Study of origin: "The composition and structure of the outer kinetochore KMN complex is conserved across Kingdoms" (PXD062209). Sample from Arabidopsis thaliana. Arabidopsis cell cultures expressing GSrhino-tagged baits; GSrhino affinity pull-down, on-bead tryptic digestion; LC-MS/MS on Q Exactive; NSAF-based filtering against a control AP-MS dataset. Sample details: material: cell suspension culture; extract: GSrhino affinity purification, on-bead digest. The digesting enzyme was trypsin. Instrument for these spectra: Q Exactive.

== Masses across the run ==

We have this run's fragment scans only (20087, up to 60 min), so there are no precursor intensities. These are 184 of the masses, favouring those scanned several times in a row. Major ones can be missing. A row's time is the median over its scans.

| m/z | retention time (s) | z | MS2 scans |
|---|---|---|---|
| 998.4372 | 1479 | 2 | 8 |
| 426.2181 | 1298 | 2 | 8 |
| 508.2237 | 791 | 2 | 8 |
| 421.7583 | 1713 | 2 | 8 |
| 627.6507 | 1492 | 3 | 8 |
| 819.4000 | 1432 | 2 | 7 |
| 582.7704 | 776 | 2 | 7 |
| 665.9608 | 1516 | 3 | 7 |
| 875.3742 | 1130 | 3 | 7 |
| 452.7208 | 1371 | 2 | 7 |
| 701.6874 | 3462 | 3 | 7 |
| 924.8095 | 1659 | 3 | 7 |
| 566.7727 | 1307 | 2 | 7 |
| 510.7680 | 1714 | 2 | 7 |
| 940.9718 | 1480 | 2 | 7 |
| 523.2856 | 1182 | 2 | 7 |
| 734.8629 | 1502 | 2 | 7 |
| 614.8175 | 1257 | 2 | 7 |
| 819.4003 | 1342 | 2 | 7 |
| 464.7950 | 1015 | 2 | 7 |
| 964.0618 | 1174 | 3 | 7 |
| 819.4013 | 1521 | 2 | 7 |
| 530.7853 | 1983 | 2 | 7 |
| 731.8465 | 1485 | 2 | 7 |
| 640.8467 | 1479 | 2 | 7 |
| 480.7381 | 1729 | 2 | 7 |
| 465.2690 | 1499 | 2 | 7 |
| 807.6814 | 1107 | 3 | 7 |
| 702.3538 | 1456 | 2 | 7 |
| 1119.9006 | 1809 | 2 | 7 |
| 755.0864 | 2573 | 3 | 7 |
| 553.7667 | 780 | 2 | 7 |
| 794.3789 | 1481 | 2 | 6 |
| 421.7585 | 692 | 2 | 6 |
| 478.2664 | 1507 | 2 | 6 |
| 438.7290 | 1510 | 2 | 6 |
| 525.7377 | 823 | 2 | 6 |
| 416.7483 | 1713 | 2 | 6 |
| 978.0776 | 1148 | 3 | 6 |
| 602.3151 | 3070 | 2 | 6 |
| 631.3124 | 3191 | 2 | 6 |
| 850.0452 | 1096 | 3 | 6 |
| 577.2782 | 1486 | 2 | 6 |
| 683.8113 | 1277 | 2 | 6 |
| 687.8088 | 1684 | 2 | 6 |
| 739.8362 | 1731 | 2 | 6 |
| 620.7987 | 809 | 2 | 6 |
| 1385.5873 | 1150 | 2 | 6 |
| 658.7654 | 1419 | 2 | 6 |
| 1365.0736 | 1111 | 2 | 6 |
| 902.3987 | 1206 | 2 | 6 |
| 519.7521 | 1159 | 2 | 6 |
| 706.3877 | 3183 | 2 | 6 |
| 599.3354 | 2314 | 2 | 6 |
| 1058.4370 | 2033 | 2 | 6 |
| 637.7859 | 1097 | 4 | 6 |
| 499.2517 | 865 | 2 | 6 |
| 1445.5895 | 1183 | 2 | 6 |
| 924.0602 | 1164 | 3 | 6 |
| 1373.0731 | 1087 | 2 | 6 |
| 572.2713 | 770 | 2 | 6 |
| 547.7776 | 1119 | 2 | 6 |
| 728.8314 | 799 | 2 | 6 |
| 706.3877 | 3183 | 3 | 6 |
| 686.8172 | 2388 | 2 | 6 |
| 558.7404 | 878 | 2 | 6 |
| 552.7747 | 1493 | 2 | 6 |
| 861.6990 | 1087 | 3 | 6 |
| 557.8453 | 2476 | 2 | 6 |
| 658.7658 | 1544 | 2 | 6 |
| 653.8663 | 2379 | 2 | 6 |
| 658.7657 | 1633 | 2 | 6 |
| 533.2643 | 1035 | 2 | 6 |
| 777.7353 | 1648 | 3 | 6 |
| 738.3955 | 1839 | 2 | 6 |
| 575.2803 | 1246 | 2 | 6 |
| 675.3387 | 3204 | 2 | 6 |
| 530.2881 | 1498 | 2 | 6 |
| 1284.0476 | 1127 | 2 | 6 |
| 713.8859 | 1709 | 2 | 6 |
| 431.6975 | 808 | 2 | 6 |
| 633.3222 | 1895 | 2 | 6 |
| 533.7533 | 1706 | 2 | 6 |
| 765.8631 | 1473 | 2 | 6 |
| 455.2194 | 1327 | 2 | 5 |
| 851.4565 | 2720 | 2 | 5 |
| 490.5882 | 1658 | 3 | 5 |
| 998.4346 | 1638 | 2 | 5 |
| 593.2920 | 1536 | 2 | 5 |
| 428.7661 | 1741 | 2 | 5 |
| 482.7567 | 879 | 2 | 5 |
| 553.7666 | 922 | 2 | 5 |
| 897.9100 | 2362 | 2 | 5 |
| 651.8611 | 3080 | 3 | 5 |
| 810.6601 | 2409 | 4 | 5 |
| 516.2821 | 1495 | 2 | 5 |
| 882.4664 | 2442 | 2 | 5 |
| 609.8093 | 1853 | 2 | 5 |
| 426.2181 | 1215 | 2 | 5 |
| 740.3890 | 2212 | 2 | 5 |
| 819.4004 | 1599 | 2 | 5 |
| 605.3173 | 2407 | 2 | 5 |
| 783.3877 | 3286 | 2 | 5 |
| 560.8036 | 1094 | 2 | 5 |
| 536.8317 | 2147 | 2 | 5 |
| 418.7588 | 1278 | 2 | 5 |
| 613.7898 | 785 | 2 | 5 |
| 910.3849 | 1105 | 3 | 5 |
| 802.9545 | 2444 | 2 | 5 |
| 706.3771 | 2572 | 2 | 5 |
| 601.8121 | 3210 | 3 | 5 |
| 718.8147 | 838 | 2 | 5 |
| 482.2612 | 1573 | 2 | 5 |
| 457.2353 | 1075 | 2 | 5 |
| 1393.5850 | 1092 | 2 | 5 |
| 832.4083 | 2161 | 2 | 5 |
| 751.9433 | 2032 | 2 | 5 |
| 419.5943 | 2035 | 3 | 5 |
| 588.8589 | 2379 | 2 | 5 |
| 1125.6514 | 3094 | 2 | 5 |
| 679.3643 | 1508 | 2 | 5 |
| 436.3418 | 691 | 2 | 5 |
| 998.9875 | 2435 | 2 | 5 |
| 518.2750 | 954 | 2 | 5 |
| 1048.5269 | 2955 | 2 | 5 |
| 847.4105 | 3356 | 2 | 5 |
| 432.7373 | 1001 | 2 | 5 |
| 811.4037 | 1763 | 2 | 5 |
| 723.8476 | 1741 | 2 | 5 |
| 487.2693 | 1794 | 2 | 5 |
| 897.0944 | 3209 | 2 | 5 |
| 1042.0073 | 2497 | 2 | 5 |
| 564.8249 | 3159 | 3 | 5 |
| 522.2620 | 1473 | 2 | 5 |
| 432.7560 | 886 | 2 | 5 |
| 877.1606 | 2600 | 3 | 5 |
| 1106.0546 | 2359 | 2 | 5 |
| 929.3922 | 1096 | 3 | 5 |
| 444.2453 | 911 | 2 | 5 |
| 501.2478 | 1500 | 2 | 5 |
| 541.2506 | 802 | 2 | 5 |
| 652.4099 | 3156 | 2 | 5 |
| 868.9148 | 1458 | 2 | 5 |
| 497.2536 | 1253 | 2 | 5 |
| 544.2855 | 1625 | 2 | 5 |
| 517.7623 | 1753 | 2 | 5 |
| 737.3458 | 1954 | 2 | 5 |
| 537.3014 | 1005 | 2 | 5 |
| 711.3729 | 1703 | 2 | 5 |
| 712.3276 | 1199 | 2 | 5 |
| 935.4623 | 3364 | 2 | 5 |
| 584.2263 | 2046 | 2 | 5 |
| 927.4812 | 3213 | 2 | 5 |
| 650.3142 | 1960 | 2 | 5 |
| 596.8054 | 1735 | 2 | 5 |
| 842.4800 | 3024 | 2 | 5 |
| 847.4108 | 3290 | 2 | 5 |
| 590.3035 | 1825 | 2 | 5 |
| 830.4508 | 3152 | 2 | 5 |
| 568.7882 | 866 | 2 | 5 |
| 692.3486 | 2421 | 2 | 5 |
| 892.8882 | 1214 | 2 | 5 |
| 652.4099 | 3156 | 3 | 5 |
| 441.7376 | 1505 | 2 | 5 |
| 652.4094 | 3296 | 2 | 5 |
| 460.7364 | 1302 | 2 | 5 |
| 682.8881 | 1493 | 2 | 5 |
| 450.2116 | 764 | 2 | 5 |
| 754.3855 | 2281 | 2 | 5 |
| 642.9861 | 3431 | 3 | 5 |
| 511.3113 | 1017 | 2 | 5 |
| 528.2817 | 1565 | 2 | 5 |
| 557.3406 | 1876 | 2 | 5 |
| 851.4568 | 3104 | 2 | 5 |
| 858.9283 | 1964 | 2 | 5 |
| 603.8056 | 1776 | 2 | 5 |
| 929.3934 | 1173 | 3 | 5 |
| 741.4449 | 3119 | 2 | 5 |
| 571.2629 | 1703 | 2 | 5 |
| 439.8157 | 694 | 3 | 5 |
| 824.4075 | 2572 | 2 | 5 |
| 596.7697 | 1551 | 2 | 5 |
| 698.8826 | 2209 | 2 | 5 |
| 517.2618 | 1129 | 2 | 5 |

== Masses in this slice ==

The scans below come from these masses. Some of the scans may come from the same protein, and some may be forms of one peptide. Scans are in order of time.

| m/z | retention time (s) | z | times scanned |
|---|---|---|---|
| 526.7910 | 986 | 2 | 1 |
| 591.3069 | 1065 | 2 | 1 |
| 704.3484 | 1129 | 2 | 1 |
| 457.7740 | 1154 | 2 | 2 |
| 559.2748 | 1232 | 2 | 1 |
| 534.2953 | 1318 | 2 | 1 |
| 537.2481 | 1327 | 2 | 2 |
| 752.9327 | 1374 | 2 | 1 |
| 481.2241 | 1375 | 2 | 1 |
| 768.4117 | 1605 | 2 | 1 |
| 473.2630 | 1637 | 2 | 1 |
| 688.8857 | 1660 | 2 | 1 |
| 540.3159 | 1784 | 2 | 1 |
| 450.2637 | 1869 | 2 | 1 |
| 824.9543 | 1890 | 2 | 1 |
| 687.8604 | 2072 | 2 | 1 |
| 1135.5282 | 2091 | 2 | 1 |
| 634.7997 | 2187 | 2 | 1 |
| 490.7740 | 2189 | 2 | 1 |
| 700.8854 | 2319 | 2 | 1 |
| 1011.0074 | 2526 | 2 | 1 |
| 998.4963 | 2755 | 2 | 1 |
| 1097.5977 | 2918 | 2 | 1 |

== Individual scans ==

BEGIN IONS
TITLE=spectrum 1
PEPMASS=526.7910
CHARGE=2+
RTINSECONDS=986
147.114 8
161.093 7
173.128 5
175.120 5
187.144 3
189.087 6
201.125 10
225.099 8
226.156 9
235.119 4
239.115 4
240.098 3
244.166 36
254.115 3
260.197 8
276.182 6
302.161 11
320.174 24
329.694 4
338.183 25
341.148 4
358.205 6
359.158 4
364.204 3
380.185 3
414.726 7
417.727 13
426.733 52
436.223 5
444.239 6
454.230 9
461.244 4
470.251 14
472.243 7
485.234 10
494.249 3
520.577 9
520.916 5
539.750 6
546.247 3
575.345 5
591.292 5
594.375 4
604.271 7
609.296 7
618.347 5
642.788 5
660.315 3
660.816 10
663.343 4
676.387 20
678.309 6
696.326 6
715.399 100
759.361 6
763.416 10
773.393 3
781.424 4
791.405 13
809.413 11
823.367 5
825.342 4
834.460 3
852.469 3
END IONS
Interpretation: LSHPSSSLPK
Estimated confidence: 99%
Source protein: Putative ribosomal large subunit pseudouridine synthase SVR1, chloroplastic (SVR1, Q8L960)
Interpreted peaks: 715.399: y7; 426.733: y8 2+; 244.166: y2; 338.183: b3; 320.174: b3-H2O; 470.251: y9 2+; 791.405: b8-H2O; 417.727: y8-H2O 2+; 809.413: b8; 201.125: b2; 226.156: y2-H2O; 147.114: y1; 225.099: int SH; 472.243: int PSSSL; 609.296: b6; 696.326: b7; 358.205: y7 2+; 678.309: b7-H2O; 173.128: a2; 591.292: b6-H2O; 618.347: y6; 781.424: a8; 359.158: int PSSS; 461.244: y9-H2O 2+; 235.119: int HP; 852.469: y8; 834.460: y8-H2O

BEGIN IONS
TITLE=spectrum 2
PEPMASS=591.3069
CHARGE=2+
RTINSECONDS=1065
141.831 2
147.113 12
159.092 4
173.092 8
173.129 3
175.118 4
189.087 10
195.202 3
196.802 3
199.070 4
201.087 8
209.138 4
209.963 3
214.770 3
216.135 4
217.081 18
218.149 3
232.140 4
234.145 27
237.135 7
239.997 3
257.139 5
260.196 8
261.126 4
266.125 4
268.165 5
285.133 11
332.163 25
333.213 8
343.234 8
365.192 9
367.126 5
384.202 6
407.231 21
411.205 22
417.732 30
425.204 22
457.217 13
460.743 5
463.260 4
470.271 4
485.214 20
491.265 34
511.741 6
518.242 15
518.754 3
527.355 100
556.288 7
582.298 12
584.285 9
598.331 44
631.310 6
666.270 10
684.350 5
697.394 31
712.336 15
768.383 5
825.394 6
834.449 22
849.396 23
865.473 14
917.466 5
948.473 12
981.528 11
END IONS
Interpretation: AEFHVGAHVSK
Estimated confidence: 99%
Source protein: Cleavage and polyadenylation specificity factor subunit 1 (CPSF160, Q9FGR0)
Interpreted peaks: 598.331: y6; 491.265: y9 2+; 697.394: y7; 417.732: y8 2+; 234.145: y2; 849.396: b8; 425.204: b8 2+; 834.449: y8; 485.214: b4; 712.336: b7; 457.217: a4; 582.298: parent-H2O 2+; 147.113: y1; 948.473: b9; 981.528: y9; 285.133: int FH; 584.285: b5; 365.192: int HVGA; 173.092: a2; 201.087: b2; 333.213: y3; 237.135: int HV; 556.288: a5; 384.202: int FHV; 684.350: a7; 257.139: int FH-CO; 470.271: y4; 216.135: y2-H2O; 209.138: int HV-CO; 266.125: int GAH

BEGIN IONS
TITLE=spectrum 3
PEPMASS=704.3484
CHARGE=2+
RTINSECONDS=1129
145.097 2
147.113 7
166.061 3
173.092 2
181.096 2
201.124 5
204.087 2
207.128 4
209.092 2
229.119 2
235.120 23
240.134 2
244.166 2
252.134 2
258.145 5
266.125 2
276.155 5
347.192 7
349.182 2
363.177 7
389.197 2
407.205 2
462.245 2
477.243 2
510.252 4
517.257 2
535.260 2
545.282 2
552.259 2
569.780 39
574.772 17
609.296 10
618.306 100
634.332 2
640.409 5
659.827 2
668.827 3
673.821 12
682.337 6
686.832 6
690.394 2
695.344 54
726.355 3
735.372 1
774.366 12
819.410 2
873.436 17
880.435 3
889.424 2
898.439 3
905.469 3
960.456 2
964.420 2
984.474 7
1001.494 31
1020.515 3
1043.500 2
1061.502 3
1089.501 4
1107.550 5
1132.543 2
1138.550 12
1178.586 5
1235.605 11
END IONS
Interpretation: ATPHQVTYYAEK
Estimated confidence: 99%
Source protein: Cleavage and polyadenylation specificity factor subunit 1 (CPSF160, Q9FGR0)
Interpreted peaks: 618.306: y10 2+; 695.344: parent-H2O 2+; 569.780: y9 2+; 1001.494: y8; 235.120: int PH; 873.436: y7; 1138.550: y9; 774.366: y6; 1235.605: y10; 609.296: y10-H2O 2+; 984.474: y8-NH3; 347.192: y3; 147.113: y1; 363.177: int PHQ; 258.145: y2-H2O; 201.124: int VT; 276.155: y2; 510.252: y4; 726.355: int PHQVTY; 668.827: y11 2+; 1061.502: b9; 880.435: b8-H2O; 898.439: b8; 517.257: b5-H2O; 145.097: a2; 407.205: b4; 1132.543: b10; 266.125: int HQ; 462.245: int PHQV; 173.092: b2; 1043.500: b9-H2O; 535.260: b5; 634.332: b6; 389.197: b4-H2O; 659.827: y11-H2O 2+; 252.134: b3-H2O; 735.372: b7

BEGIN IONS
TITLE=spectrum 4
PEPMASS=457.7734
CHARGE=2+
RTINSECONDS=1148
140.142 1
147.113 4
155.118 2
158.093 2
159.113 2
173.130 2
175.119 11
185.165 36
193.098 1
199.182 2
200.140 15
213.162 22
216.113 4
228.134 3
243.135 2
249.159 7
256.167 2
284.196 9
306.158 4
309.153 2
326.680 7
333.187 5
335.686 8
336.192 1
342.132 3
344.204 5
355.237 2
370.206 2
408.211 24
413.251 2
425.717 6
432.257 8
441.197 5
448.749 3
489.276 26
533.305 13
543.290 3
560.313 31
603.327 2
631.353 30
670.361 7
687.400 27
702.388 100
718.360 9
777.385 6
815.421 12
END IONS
Interpretation: VLAAAGVASR
Estimated confidence: 99%
Source protein: Putative ribosomal large subunit pseudouridine synthase SVR1, chloroplastic (SVR1, Q8L960)
Interpreted peaks: 702.388: y8; 185.165: a2; 560.313: y6; 631.353: y7; 489.276: y5; 213.162: b2; 175.119: y1; 284.196: b3; 432.257: y4; 333.187: y3; 543.290: y6-NH3; 228.134: int AGV; 256.167: int LAA; 355.237: b4; 158.093: y1-NH3

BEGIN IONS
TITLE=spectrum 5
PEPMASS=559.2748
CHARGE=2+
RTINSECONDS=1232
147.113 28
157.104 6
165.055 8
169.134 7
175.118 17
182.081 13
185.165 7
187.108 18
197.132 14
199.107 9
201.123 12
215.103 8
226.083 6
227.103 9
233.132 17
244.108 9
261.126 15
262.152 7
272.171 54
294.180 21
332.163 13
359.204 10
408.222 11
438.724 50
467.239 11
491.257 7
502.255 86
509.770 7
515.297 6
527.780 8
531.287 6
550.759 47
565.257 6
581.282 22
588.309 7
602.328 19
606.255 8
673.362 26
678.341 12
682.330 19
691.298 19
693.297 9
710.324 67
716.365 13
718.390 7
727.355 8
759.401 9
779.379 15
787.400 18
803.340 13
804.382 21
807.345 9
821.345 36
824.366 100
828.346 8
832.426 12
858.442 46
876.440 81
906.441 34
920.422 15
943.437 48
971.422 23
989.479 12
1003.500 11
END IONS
Interpretation: RFYNENFK
Estimated confidence: 70%
Source protein: Putative ribosomal large subunit pseudouridine synthase SVR1, chloroplastic (SVR1, Q8L960), if the peptide is right
Interpreted peaks: 824.366: b6; 710.324: b5; 943.437: y7-H2O; 550.759: parent-NH3 2+; 147.113: y1; 581.282: b4; 294.180: y2; 682.330: a5; 467.239: b3; 408.222: y3; 693.297: b5-NH3; 807.345: b6-NH3

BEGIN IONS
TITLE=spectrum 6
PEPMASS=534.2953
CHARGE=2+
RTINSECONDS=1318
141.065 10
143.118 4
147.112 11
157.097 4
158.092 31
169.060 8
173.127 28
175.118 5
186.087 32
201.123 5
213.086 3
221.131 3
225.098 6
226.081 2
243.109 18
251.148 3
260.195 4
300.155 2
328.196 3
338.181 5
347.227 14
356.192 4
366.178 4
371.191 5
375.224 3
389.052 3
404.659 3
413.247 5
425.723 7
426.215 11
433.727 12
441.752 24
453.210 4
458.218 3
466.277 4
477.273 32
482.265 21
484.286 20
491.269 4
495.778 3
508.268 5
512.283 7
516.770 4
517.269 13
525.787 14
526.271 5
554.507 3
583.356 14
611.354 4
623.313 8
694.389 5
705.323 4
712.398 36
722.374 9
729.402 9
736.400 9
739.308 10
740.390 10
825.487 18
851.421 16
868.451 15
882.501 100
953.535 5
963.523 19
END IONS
Interpretation: NAGLEVHSLK
Estimated confidence: 99%
Source protein: Putative ribosomal large subunit pseudouridine synthase SVR1, chloroplastic (SVR1, Q8L960)
Interpreted peaks: 882.501: y8; 712.398: y6; 477.273: y9 2+; 186.087: b2; 158.092: a2; 441.752: y8 2+; 484.286: y4; 825.487: y7; 243.109: b3; 525.787: parent-NH3 2+; 347.227: y3; 583.356: y5; 147.112: y1; 169.060: b2-NH3; 225.098: b3-H2O; 371.191: int AGLE; 413.247: y7 2+; 338.181: b4-H2O; 694.389: y6-H2O; 953.535: y9; 356.192: b4; 260.195: y2; 466.277: y4-H2O; 366.178: int EVH; 453.210: int EVHS; 328.196: a4; 300.155: int GLE; 226.081: b3-NH3
Likely co-fragmented peptide: SLQEVHLDK, 2+, precursor 534.79. Ions: 201.123: b2; 375.224: y3; 512.283: y4; 740.390: y6; 868.451: y7

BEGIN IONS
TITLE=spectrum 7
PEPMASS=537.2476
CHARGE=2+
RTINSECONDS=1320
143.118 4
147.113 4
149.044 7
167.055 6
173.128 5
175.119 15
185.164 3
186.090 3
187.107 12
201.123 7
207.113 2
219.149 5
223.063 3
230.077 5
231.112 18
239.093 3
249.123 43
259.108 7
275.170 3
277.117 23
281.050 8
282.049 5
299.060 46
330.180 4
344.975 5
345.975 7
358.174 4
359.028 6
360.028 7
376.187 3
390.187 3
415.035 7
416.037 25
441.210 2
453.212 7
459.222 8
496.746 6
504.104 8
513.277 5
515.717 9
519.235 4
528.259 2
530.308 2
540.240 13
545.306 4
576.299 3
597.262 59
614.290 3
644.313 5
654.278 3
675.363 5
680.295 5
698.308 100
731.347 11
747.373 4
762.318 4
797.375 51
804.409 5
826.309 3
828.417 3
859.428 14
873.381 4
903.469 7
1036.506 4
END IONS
Interpretation: EFVTGSYDR
Estimated confidence: 99%
Source protein: DDB1- and CUL4-associated factor 13 (AT9943_LOCUS16950, A0A7G2F4C7)
Interpreted peaks: 698.308: y6; 597.262: y5; 797.375: y7; 249.123: a2; 277.117: b2; 175.119: y1; 540.240: y4; 459.222: b4-H2O; 201.123: int VT; 259.108: b2-H2O; 453.212: y3; 680.295: y6-H2O; 173.128: int VT-CO; 358.174: b3-H2O; 376.187: b3; 390.187: y7-H2O 2+

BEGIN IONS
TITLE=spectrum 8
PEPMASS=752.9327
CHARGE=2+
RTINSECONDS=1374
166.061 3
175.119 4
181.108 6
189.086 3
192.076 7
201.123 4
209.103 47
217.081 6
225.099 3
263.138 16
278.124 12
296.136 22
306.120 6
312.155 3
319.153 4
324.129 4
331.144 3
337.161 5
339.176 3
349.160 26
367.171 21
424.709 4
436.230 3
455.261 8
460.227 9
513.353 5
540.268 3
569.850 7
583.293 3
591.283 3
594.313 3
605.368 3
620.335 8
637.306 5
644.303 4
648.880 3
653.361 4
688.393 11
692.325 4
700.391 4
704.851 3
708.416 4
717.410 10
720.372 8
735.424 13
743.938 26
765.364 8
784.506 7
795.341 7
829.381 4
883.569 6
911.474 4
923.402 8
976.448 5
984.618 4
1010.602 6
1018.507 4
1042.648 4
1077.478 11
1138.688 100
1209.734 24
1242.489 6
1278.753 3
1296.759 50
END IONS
Interpretation: AHSAPGTVVTAPLRK
Estimated confidence: 99%
Source protein: DDB1- and CUL4-associated factor 13 (AT9943_LOCUS16950, A0A7G2F4C7)
Interpreted peaks: 1138.688: y11; 1296.759: y13; 209.103: b2; 349.160: b4-H2O; 1209.734: y12; 296.136: b3; 367.171: b4; 278.124: b3-H2O; 717.410: y14 2+; 569.850: y11 2+; 784.506: y7; 181.108: a2; 883.569: y8; 513.353: y4; 984.618: y9; 708.416: y14-H2O 2+; 201.123: int TV; 1278.753: y13-H2O; 648.880: y13 2+; 605.368: y12 2+; 339.176: a4; 225.099: int HS

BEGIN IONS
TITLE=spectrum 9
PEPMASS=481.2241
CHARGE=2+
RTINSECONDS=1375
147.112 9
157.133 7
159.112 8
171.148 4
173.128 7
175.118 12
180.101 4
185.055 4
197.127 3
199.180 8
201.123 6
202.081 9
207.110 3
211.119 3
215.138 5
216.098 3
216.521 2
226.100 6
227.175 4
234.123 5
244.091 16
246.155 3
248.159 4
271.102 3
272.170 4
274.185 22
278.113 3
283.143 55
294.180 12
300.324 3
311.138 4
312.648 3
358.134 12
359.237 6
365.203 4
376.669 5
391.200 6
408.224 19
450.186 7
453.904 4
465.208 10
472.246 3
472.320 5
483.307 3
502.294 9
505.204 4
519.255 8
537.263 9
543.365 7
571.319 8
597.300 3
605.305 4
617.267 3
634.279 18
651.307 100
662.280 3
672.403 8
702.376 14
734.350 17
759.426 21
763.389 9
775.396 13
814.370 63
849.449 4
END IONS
Interpretation: FYNENFK
Estimated confidence: 99%
Source protein: Putative ribosomal large subunit pseudouridine synthase SVR1, chloroplastic (SVR1, Q8L960)
Interpreted peaks: 651.307: y5; 814.370: y6; 283.143: a2; 408.224: y3; 634.279: y5-NH3; 244.091: int NE; 358.134: int NEN; 294.180: y2; 537.263: y4; 147.112: y1; 519.255: y4-H2O; 391.200: y3-NH3; 311.138: b2; 505.204: int NENF; 278.113: int YN; 216.098: int NE-CO

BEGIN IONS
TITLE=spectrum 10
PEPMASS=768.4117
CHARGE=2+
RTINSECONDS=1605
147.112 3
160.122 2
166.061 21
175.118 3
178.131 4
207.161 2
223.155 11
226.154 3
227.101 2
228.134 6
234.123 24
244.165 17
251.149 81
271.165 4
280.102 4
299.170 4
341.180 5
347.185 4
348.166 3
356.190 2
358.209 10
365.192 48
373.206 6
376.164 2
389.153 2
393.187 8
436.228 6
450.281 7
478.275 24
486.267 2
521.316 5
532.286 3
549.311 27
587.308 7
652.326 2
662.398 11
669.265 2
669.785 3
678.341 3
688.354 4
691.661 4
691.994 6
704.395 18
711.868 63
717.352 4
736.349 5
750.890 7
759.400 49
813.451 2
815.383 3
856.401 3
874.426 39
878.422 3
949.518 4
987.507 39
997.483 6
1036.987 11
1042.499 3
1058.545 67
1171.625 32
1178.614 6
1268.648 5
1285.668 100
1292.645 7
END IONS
Interpretation: IHNLAIDATTQNPK
Estimated confidence: 99%
Source protein: Putative ribosomal large subunit pseudouridine synthase SVR1, chloroplastic (SVR1, Q8L960)
Interpreted peaks: 1285.668: y12; 251.149: b2; 1058.545: y10; 711.868: y13 2+; 759.400: y7; 365.192: b3; 987.507: y9; 874.426: y8; 1171.625: y11; 549.311: b5; 478.275: b4; 244.165: y2; 223.155: a2; 662.398: b6; 358.209: y3; 450.281: a4; 587.308: y5; 1292.645: b12; 228.134: int NL; 436.228: int HNLA; 1178.614: b11; 1268.648: y12-NH3; 341.180: y3-NH3; 521.316: a5; 688.354: y6; 347.185: b3-H2O; 299.170: int NLA; 949.518: b9; 532.286: b5-NH3; 226.154: y2-H2O; 147.112: y1; 348.166: b3-NH3; 486.267: y4

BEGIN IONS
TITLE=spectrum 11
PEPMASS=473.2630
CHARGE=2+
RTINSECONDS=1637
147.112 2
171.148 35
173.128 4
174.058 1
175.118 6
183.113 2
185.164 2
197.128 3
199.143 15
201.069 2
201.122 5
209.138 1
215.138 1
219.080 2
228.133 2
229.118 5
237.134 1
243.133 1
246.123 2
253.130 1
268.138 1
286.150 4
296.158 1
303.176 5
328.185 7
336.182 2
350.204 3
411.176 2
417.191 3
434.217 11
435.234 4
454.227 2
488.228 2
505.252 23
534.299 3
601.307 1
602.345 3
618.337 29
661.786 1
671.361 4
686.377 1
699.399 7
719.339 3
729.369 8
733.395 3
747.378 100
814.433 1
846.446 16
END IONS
Interpretation: VVELAMQR
Estimated confidence: 99%
Source protein: Cleavage and polyadenylation specificity factor subunit 1 (CPSF160, Q9FGR0)
Interpreted peaks: 747.378: y6; 171.148: a2; 618.337: y5; 505.252: y4; 846.446: y7; 199.143: b2; 434.217: y3; 729.369: y6-H2O; 328.185: b3; 175.118: y1; 303.176: y2; 229.118: int VE; 201.122: int VE-CO; 286.150: y2-NH3; 417.191: y3-NH3; 488.228: y4-NH3; 601.307: y5-NH3; 215.138: int EL-CO; 243.133: int EL; 253.130: y4 2+

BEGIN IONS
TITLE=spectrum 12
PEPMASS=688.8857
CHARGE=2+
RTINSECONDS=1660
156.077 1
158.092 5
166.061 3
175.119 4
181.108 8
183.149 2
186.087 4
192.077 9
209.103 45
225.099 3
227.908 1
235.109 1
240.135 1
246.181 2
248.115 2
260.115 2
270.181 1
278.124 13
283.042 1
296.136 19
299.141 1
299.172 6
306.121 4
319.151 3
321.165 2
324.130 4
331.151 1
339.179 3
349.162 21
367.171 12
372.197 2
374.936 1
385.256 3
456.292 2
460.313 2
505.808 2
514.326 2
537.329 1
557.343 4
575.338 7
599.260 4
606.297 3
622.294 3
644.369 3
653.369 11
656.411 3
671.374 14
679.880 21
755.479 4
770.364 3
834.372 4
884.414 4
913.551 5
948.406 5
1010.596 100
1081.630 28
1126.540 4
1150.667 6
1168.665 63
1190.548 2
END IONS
Against scan 8, the neutral mass is about 128.09 Da lighter. Shared peaks include that scan's b2, b3 and b4. Shifted by that mass, divided by the ion's charge: scan 8's y4 to 385.256 (y3 here), y7 to 656.411 (y6 here), y8 to 755.479 (y7 here), y11 to 1010.596 (y10 here), y11 2+ to 505.808 (y10 2+ here).
Interpretation: AHSAPGTVVTAPLR
Estimated confidence: 99%
Source protein: DDB1- and CUL4-associated factor 13 (AT9943_LOCUS16950, A0A7G2F4C7)
Interpreted peaks: 1010.596: y10; 1168.665: y12; 209.103: b2; 1081.630: y11; 349.162: b4-H2O; 679.880: parent-H2O 2+; 296.136: b3; 278.124: b3-H2O; 367.171: b4; 653.369: y13 2+; 181.108: a2; 1150.667: y12-H2O; 158.092: y1-NH3; 913.551: y9; 755.479: y7; 175.119: y1; 557.343: y5; 225.099: int HS; 385.256: y3; 656.411: y6; 644.369: y13-H2O 2+; 622.294: b7; 339.179: a4; 505.808: y10 2+; 456.292: y4

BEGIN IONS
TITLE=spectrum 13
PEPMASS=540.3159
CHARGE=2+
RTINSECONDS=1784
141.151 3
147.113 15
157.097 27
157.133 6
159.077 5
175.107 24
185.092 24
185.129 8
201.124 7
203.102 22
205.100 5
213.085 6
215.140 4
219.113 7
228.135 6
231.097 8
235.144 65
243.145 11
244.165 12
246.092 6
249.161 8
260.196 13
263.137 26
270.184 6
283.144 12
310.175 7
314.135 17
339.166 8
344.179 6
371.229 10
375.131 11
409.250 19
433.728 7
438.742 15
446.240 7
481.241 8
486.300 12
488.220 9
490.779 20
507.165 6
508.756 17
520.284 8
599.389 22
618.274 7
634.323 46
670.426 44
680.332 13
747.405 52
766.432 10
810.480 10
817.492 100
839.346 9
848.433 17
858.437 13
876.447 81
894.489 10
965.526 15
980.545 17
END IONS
Interpretation: VYFALNKPK
Estimated confidence: 99%
Source protein: Putative ribosomal large subunit pseudouridine synthase SVR1, chloroplastic (SVR1, Q8L960)
Interpreted peaks: 817.492: y7; 235.144: a2; 670.426: y6; 263.137: b2; 599.389: y5; 490.779: y8 2+; 409.250: y7 2+; 980.545: y8; 147.113: y1; 486.300: y4; 244.165: y2; 481.241: b4; 446.240: int FALN

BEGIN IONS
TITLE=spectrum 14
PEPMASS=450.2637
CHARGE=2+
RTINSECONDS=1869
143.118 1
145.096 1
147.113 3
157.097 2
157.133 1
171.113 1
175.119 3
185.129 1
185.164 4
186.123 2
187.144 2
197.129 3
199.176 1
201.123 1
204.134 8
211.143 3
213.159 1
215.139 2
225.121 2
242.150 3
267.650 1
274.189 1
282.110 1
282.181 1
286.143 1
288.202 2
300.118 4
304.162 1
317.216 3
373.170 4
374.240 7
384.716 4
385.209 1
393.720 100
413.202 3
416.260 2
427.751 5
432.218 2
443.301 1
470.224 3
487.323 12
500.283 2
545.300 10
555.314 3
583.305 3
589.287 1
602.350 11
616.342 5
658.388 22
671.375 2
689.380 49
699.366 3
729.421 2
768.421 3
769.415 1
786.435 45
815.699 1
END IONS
Interpretation: LPSDLGLGK
Estimated confidence: 99%
Source protein: Putative ribosomal large subunit pseudouridine synthase SVR1, chloroplastic (SVR1, Q8L960)
Interpreted peaks: 393.720: y8 2+; 689.380: y7; 786.435: y8; 487.323: y5; 602.350: y6; 204.134: y2; 374.240: y4; 300.118: int PSD; 384.716: y8-H2O 2+; 373.170: int SDLG; 470.224: int PSDLG; 147.113: y1; 768.421: y8-H2O; 317.216: y3; 583.305: b6; 211.143: b2; 413.202: b4; 555.314: a6; 186.123: y2-H2O; 671.375: y7-H2O; 143.118: int LG-CO; 282.110: int PSD-H2O; 171.113: int LG; 385.209: y8-NH3 2+; 769.415: y8-NH3

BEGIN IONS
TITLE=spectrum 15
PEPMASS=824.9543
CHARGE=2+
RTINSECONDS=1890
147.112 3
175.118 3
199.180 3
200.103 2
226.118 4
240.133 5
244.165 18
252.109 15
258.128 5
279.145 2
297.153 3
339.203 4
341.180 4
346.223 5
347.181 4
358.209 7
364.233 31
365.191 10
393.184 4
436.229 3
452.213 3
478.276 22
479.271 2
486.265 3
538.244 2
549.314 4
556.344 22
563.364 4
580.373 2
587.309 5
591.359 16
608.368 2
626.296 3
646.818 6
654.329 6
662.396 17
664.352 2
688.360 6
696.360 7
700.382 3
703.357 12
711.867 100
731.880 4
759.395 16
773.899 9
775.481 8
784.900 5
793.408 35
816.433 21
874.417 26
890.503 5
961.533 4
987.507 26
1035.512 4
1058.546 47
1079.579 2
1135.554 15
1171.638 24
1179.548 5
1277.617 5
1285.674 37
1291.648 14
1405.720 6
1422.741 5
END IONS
Relative to scan 10, the neutral mass is about 113.09 Da heavier. Recurring here: that scan's y6, y7, y8, y9, y10, y11, y12 and y13 2+. Moved by the same mass: that scan's b2 to 364.233 (b3 here), b3 to 478.276 (b4 here), b4 to 591.359 (b5 here), b5 to 662.396 (b6 here), b6 to 775.481 (b7 here).
Interpretation: LIHNLAIDATTQNPK
Estimated confidence: 99%
Source protein: Putative ribosomal large subunit pseudouridine synthase SVR1, chloroplastic (SVR1, Q8L960)
Interpreted peaks: 711.867: y13 2+; 1058.546: y10; 1285.674: y12; 364.233: b3; 874.417: y8; 987.507: y9; 1171.638: y11; 478.276: b4; 816.433: parent-NH3 2+; 244.165: y2; 662.396: b6; 591.359: b5; 759.395: y7; 252.109: int HN; 703.357: y13-NH3 2+; 365.191: int IHN; 775.481: b7; 358.209: y3; 688.360: y6; 346.223: b3-H2O; 890.503: b8; 587.309: y5; 1422.741: y13; 961.533: b9; 563.364: a5; 341.180: y3-NH3; 486.265: y4; 436.229: int HNLA; 199.180: a2; 147.112: y1

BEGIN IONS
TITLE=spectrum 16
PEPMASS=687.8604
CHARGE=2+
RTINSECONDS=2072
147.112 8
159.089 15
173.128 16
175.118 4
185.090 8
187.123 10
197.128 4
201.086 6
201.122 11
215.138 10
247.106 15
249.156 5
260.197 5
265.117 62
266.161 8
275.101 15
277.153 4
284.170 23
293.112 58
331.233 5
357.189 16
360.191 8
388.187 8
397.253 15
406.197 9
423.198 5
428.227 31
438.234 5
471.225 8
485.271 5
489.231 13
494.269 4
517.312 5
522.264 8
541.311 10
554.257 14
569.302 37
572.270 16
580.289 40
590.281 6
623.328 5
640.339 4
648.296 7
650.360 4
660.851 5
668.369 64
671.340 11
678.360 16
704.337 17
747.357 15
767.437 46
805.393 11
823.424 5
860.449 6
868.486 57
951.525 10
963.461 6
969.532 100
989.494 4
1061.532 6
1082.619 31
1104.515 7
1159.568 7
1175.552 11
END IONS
Interpretation: EYITTVVGDIHK
Estimated confidence: 90%
Source protein: Putative ribosomal large subunit pseudouridine synthase SVR1, chloroplastic (SVR1, Q8L960)
Interpreted peaks: 969.532: y9; 668.369: y6; 265.117: a2; 293.112: b2; 868.486: y8; 767.437: y7; 569.302: y5; 1082.619: y10; 284.170: y2; 173.128: int TV-CO; 275.101: b2-H2O; 397.253: y3; 489.231: b4-H2O; 201.122: int TV; 215.138: int IT; 951.525: y9-H2O; 406.197: b3; 147.112: y1; 266.161: y2-H2O; 388.187: b3-H2O; 590.281: b5-H2O; 423.198: int GDIH; 485.271: y9 2+; 650.360: y6-H2O; 494.269: y4-H2O; 197.128: int IT-H2O; 277.153: int YI

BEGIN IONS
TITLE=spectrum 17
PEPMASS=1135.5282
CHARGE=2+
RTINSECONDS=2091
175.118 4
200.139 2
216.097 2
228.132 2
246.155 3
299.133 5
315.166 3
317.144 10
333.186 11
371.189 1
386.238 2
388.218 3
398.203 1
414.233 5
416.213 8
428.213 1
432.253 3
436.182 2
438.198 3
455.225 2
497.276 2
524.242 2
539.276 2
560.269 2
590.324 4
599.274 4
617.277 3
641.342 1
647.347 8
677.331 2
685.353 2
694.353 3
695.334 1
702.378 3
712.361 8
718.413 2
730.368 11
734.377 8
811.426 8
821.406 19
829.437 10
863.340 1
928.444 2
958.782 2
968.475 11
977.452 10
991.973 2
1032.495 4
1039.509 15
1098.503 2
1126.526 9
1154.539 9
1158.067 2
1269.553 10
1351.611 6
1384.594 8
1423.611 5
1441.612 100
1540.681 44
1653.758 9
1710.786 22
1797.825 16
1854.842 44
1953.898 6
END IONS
Interpretation: TSQVGSGLVGDDDAFSSGGTVSAR
Estimated confidence: 99%
Source protein: Cleavage and polyadenylation specificity factor subunit 1 (CPSF160, Q9FGR0)
Interpreted peaks: 1441.612: y15; 1854.842: y20; 1540.681: y16; 1710.786: y18; 821.406: y9; 1797.825: y19; 1039.509: y11; 968.475: y10; 333.186: y3; 730.368: b8; 1269.553: y13; 317.144: b3; 829.437: b9; 977.452: y21 2+; 1154.539: y12; 1653.758: y17; 1126.526: parent-H2O 2+; 1384.594: y14; 734.377: y8; 416.213: b4; 712.361: b8-H2O; 647.347: y7; 811.426: b9-H2O; 1953.898: y21; 1423.611: y15-H2O; 299.133: b3-H2O; 175.118: y1; 599.274: b7-H2O; 590.324: y6; 432.253: y4; 702.378: a8; 388.218: a4; 246.155: y2; 315.166: int SQV; 560.269: b6; 228.132: int QV; 216.097: int SQ; 200.139: int QV-CO; 1098.503: b12-H2O; 455.225: b5-H2O; 398.203: b4-H2O

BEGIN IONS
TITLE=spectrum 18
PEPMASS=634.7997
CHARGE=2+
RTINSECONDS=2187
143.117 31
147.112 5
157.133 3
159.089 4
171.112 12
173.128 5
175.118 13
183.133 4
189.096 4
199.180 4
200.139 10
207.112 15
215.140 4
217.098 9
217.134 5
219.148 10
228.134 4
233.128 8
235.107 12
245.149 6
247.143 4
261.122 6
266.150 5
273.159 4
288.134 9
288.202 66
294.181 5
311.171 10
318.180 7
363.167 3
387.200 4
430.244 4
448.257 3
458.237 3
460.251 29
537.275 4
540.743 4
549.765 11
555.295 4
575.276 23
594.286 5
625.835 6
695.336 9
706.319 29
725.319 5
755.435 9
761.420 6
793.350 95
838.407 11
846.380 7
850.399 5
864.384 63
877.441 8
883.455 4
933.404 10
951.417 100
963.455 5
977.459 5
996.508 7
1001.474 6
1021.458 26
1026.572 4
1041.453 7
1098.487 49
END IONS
Interpretation: GIFSASMDGDIR
Estimated confidence: 99%
Source protein: DDB1- and CUL4-associated factor 13 (AT9943_LOCUS16950, A0A7G2F4C7)
Interpreted peaks: 951.417: y9; 793.350: y7; 288.202: y2; 864.384: y8; 1098.487: y10; 143.117: a2; 460.251: y4; 706.319: y6; 575.276: y5; 207.112: int FS-CO; 175.118: y1; 235.107: int FS; 171.112: b2; 933.404: y9-H2O; 217.098: int FS-H2O; 318.180: b3; 846.380: y8-H2O; 540.743: y10-H2O 2+; 387.200: b4-H2O; 458.237: b5-H2O

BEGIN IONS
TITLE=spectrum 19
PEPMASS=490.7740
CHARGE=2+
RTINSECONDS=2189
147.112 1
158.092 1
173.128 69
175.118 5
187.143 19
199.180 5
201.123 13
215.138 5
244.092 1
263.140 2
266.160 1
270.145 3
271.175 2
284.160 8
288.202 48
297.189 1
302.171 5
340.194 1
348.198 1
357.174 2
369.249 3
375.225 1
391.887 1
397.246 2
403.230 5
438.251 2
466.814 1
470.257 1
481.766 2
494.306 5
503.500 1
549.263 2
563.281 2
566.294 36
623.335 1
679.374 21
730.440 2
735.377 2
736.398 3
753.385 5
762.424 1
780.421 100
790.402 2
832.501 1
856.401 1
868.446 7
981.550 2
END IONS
Interpretation: SITIYDLR
Estimated confidence: 99%
Source protein: DDB1- and CUL4-associated factor 13 (AT9943_LOCUS16950, A0A7G2F4C7)
Interpreted peaks: 780.421: y6; 173.128: a2; 288.202: y2; 566.294: y4; 679.374: y5; 187.143: int IT-CO; 201.123: b2; 284.160: b3-H2O; 175.118: y1; 215.138: int IT; 302.171: b3; 403.230: y3; 271.175: y2-NH3; 549.263: y4-NH3; 397.246: b4-H2O; 481.766: parent-H2O 2+; 438.251: y7-H2O 2+; 340.194: y5 2+; 158.092: y1-NH3

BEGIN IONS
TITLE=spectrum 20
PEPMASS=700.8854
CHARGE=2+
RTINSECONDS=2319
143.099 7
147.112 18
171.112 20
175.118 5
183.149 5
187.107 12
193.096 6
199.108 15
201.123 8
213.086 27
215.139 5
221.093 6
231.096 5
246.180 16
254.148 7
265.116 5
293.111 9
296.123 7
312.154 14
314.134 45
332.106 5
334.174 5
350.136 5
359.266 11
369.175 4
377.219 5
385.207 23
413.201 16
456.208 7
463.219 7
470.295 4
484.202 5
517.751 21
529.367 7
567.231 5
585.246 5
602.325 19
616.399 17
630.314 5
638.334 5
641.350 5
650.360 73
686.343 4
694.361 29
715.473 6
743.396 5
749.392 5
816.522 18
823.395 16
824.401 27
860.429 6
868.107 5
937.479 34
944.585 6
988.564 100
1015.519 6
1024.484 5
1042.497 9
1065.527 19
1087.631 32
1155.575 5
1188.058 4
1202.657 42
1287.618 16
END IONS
Interpretation: TPDVGDTVSGILVK
Estimated confidence: 99%
Source protein: Cleavage and polyadenylation specificity factor subunit 3-I (CPSF73-I, Q9C952)
Interpreted peaks: 988.564: y10; 650.360: y13 2+; 314.134: b3; 1202.657: y12; 1087.631: y11; 213.086: int PD; 385.207: a4; 171.112: a2; 816.522: y8; 147.112: y1; 616.399: y6; 246.180: y2; 413.201: b4; 199.108: b2; 312.154: int PDV; 187.107: int VS; 359.266: y3; 1042.497: b11; 201.123: int TV; 529.367: y5; 296.123: b3-H2O; 715.473: y7; 1024.484: b11-H2O; 484.202: int PDVGD; 641.350: y13-H2O 2+; 585.246: b6; 1155.575: b12; 369.175: int PDVG

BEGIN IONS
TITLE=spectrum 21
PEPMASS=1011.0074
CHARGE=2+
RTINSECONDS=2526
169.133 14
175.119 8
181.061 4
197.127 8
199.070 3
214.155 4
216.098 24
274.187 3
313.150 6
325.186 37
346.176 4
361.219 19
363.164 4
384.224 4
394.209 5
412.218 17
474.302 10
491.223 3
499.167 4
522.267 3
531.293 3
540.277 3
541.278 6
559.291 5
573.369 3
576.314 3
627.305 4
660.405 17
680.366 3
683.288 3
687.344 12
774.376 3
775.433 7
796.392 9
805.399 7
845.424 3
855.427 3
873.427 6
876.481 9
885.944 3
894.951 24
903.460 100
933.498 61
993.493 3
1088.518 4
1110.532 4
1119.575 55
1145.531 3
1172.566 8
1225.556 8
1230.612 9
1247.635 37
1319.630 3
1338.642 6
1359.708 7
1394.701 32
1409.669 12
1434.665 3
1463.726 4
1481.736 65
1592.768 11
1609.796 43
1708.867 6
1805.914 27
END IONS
Interpretation: SQPVQSFQWGTDSVISVR
Estimated confidence: 99%
Source protein: DDB1- and CUL4-associated factor 13 (AT9943_LOCUS16950, A0A7G2F4C7)
Interpreted peaks: 903.460: y16 2+; 1481.736: y13; 933.498: y9; 1119.575: y10; 1609.796: y14; 1247.635: y11; 325.186: int QPV; 1394.701: y12; 1805.914: y16; 216.098: b2; 894.951: y16-NH3 2+; 361.219: y3; 660.405: y6; 412.218: b4; 169.133: int PV-CO; 687.344: int PVQSFQ; 1592.768: y14-NH3; 474.302: y4; 876.481: y8; 1230.612: y11-NH3; 796.392: y14-H2O 2+; 175.119: y1; 197.127: int PV; 775.433: y7; 805.399: y14 2+; 1708.867: y15; 313.150: b3; 394.209: b4-H2O; 1463.726: y13-H2O; 1088.518: b9; 627.305: b6; 384.224: a4; 363.164: int QSF; 199.070: b2-NH3; 540.277: b5; 491.223: int QSFQ; 573.369: y5; 274.187: y2; 1145.531: b10; 522.267: b5-H2O; 774.376: b7

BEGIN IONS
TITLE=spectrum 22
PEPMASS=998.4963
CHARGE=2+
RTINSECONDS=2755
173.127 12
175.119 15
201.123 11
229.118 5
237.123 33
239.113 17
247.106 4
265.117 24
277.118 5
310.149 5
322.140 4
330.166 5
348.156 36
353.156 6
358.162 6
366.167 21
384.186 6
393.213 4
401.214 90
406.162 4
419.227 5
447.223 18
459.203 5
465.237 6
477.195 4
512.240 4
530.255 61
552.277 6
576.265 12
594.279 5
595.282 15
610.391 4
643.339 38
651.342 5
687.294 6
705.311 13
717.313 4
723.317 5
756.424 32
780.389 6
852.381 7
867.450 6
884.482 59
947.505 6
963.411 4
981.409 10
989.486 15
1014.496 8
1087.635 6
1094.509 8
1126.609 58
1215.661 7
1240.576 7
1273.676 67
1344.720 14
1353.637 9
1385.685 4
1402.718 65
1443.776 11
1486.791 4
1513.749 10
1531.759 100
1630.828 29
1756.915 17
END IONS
Interpretation: TYTVEEFEIQILEPER
Estimated confidence: 99%
Source protein: Cleavage and polyadenylation specificity factor subunit 1 (CPSF160, Q9FGR0)
Interpreted peaks: 1531.759: y12; 401.214: y3; 1273.676: y10; 1402.718: y11; 530.255: y4; 884.482: y7; 1126.609: y9; 643.339: y5; 348.156: b3-H2O; 237.123: a2; 756.424: y6; 1630.828: y13; 265.117: b2; 366.167: b3; 447.223: b4-H2O; 989.486: parent-H2O 2+; 175.119: y1; 705.311: b6-H2O; 173.127: int TV-CO; 576.265: b5-H2O; 201.123: int TV; 1513.749: y12-H2O; 981.409: b8-H2O; 1094.509: b9-H2O; 852.381: b7-H2O; 1240.576: b10; 465.237: b4; 358.162: int VEE; 867.450: y7-NH3; 384.186: y3-NH3; 277.118: int EF; 594.279: b5; 723.317: b6; 330.166: int TVE; 229.118: int VE; 512.240: y4-H2O; 1385.685: y11-NH3; 406.162: int EEF; 247.106: b2-H2O

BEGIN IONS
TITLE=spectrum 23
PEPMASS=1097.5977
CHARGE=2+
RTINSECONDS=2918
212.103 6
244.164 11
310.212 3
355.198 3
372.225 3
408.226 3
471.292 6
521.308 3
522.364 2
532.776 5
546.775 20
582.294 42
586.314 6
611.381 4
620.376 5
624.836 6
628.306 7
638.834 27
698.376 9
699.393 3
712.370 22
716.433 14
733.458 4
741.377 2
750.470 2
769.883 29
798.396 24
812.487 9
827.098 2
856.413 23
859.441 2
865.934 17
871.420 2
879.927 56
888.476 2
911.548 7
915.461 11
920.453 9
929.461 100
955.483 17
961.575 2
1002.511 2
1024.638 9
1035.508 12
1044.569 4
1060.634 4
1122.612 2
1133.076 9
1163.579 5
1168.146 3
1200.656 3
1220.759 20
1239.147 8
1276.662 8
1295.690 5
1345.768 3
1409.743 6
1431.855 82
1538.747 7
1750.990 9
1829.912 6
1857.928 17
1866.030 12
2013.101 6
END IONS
Interpretation: no peptide assigned

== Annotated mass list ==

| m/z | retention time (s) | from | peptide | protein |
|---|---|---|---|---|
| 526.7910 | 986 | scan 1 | LSHPSSSLPK | SVR1 |
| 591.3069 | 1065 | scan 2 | AEFHVGAHVSK | CPSF160 |
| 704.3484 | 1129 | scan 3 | ATPHQVTYYAEK | CPSF160 |
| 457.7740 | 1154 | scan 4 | VLAAAGVASR | SVR1 |
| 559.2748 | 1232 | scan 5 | RFYNENFK (uncertain) | SVR1, if the peptide is right |
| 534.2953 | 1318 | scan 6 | NAGLEVHSLK | SVR1 |
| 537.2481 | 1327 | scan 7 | EFVTGSYDR | DDB1- and CUL4-associated factor 13 (A0A7G2F4C7) |
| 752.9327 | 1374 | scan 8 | AHSAPGTVVTAPLRK | DDB1- and CUL4-associated factor 13 (A0A7G2F4C7) |
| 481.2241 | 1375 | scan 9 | FYNENFK | SVR1 |
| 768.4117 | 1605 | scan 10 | IHNLAIDATTQNPK | SVR1 |
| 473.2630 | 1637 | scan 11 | VVELAMQR | CPSF160 |
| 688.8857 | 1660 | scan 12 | AHSAPGTVVTAPLR | DDB1- and CUL4-associated factor 13 (A0A7G2F4C7) |
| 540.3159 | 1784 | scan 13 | VYFALNKPK | SVR1 |
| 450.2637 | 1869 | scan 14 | LPSDLGLGK | SVR1 |
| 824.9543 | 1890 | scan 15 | LIHNLAIDATTQNPK | SVR1 |
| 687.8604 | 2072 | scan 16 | EYITTVVGDIHK | SVR1 |
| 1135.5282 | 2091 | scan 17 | TSQVGSGLVGDDDAFSSGGTVSAR | CPSF160 |
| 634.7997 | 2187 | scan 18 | GIFSASMDGDIR | DDB1- and CUL4-associated factor 13 (A0A7G2F4C7) |
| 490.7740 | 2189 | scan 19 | SITIYDLR | DDB1- and CUL4-associated factor 13 (A0A7G2F4C7) |
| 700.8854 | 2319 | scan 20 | TPDVGDTVSGILVK | CPSF73-I |
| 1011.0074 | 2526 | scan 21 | SQPVQSFQWGTDSVISVR | DDB1- and CUL4-associated factor 13 (A0A7G2F4C7) |
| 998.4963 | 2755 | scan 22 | TYTVEEFEIQILEPER | CPSF160 |
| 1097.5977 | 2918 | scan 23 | no label | - |

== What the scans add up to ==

- Scans 1, 4, 6, 9, 10, 13, 14, 15 and 16: 9 peptides of Putative ribosomal large subunit pseudouridine synthase SVR1, chloroplastic (SVR1, Q8L960). These scans cover residues 94-108, 150-156, 165-174, 222-230, 293-314, 368-377 and 386-394 of its 410 residues. Scan 5 may belong here too.
- Scans 2, 3, 11, 17 and 22: 5 peptides of Cleavage and polyadenylation specificity factor subunit 1 (CPSF160, Q9FGR0). These scans cover residues 209-232, 845-852, 1022-1033, 1077-1092 and 1306-1316 of its 1442 residues.
- Scans 7, 8, 12, 18, 19 and 21: 6 peptides of DDB1- and CUL4-associated factor 13 (AT9943_LOCUS16950, A0A7G2F4C7). These scans cover residues 81-92, 199-216, 233-240, 309-317 and 436-450 of its 458 residues.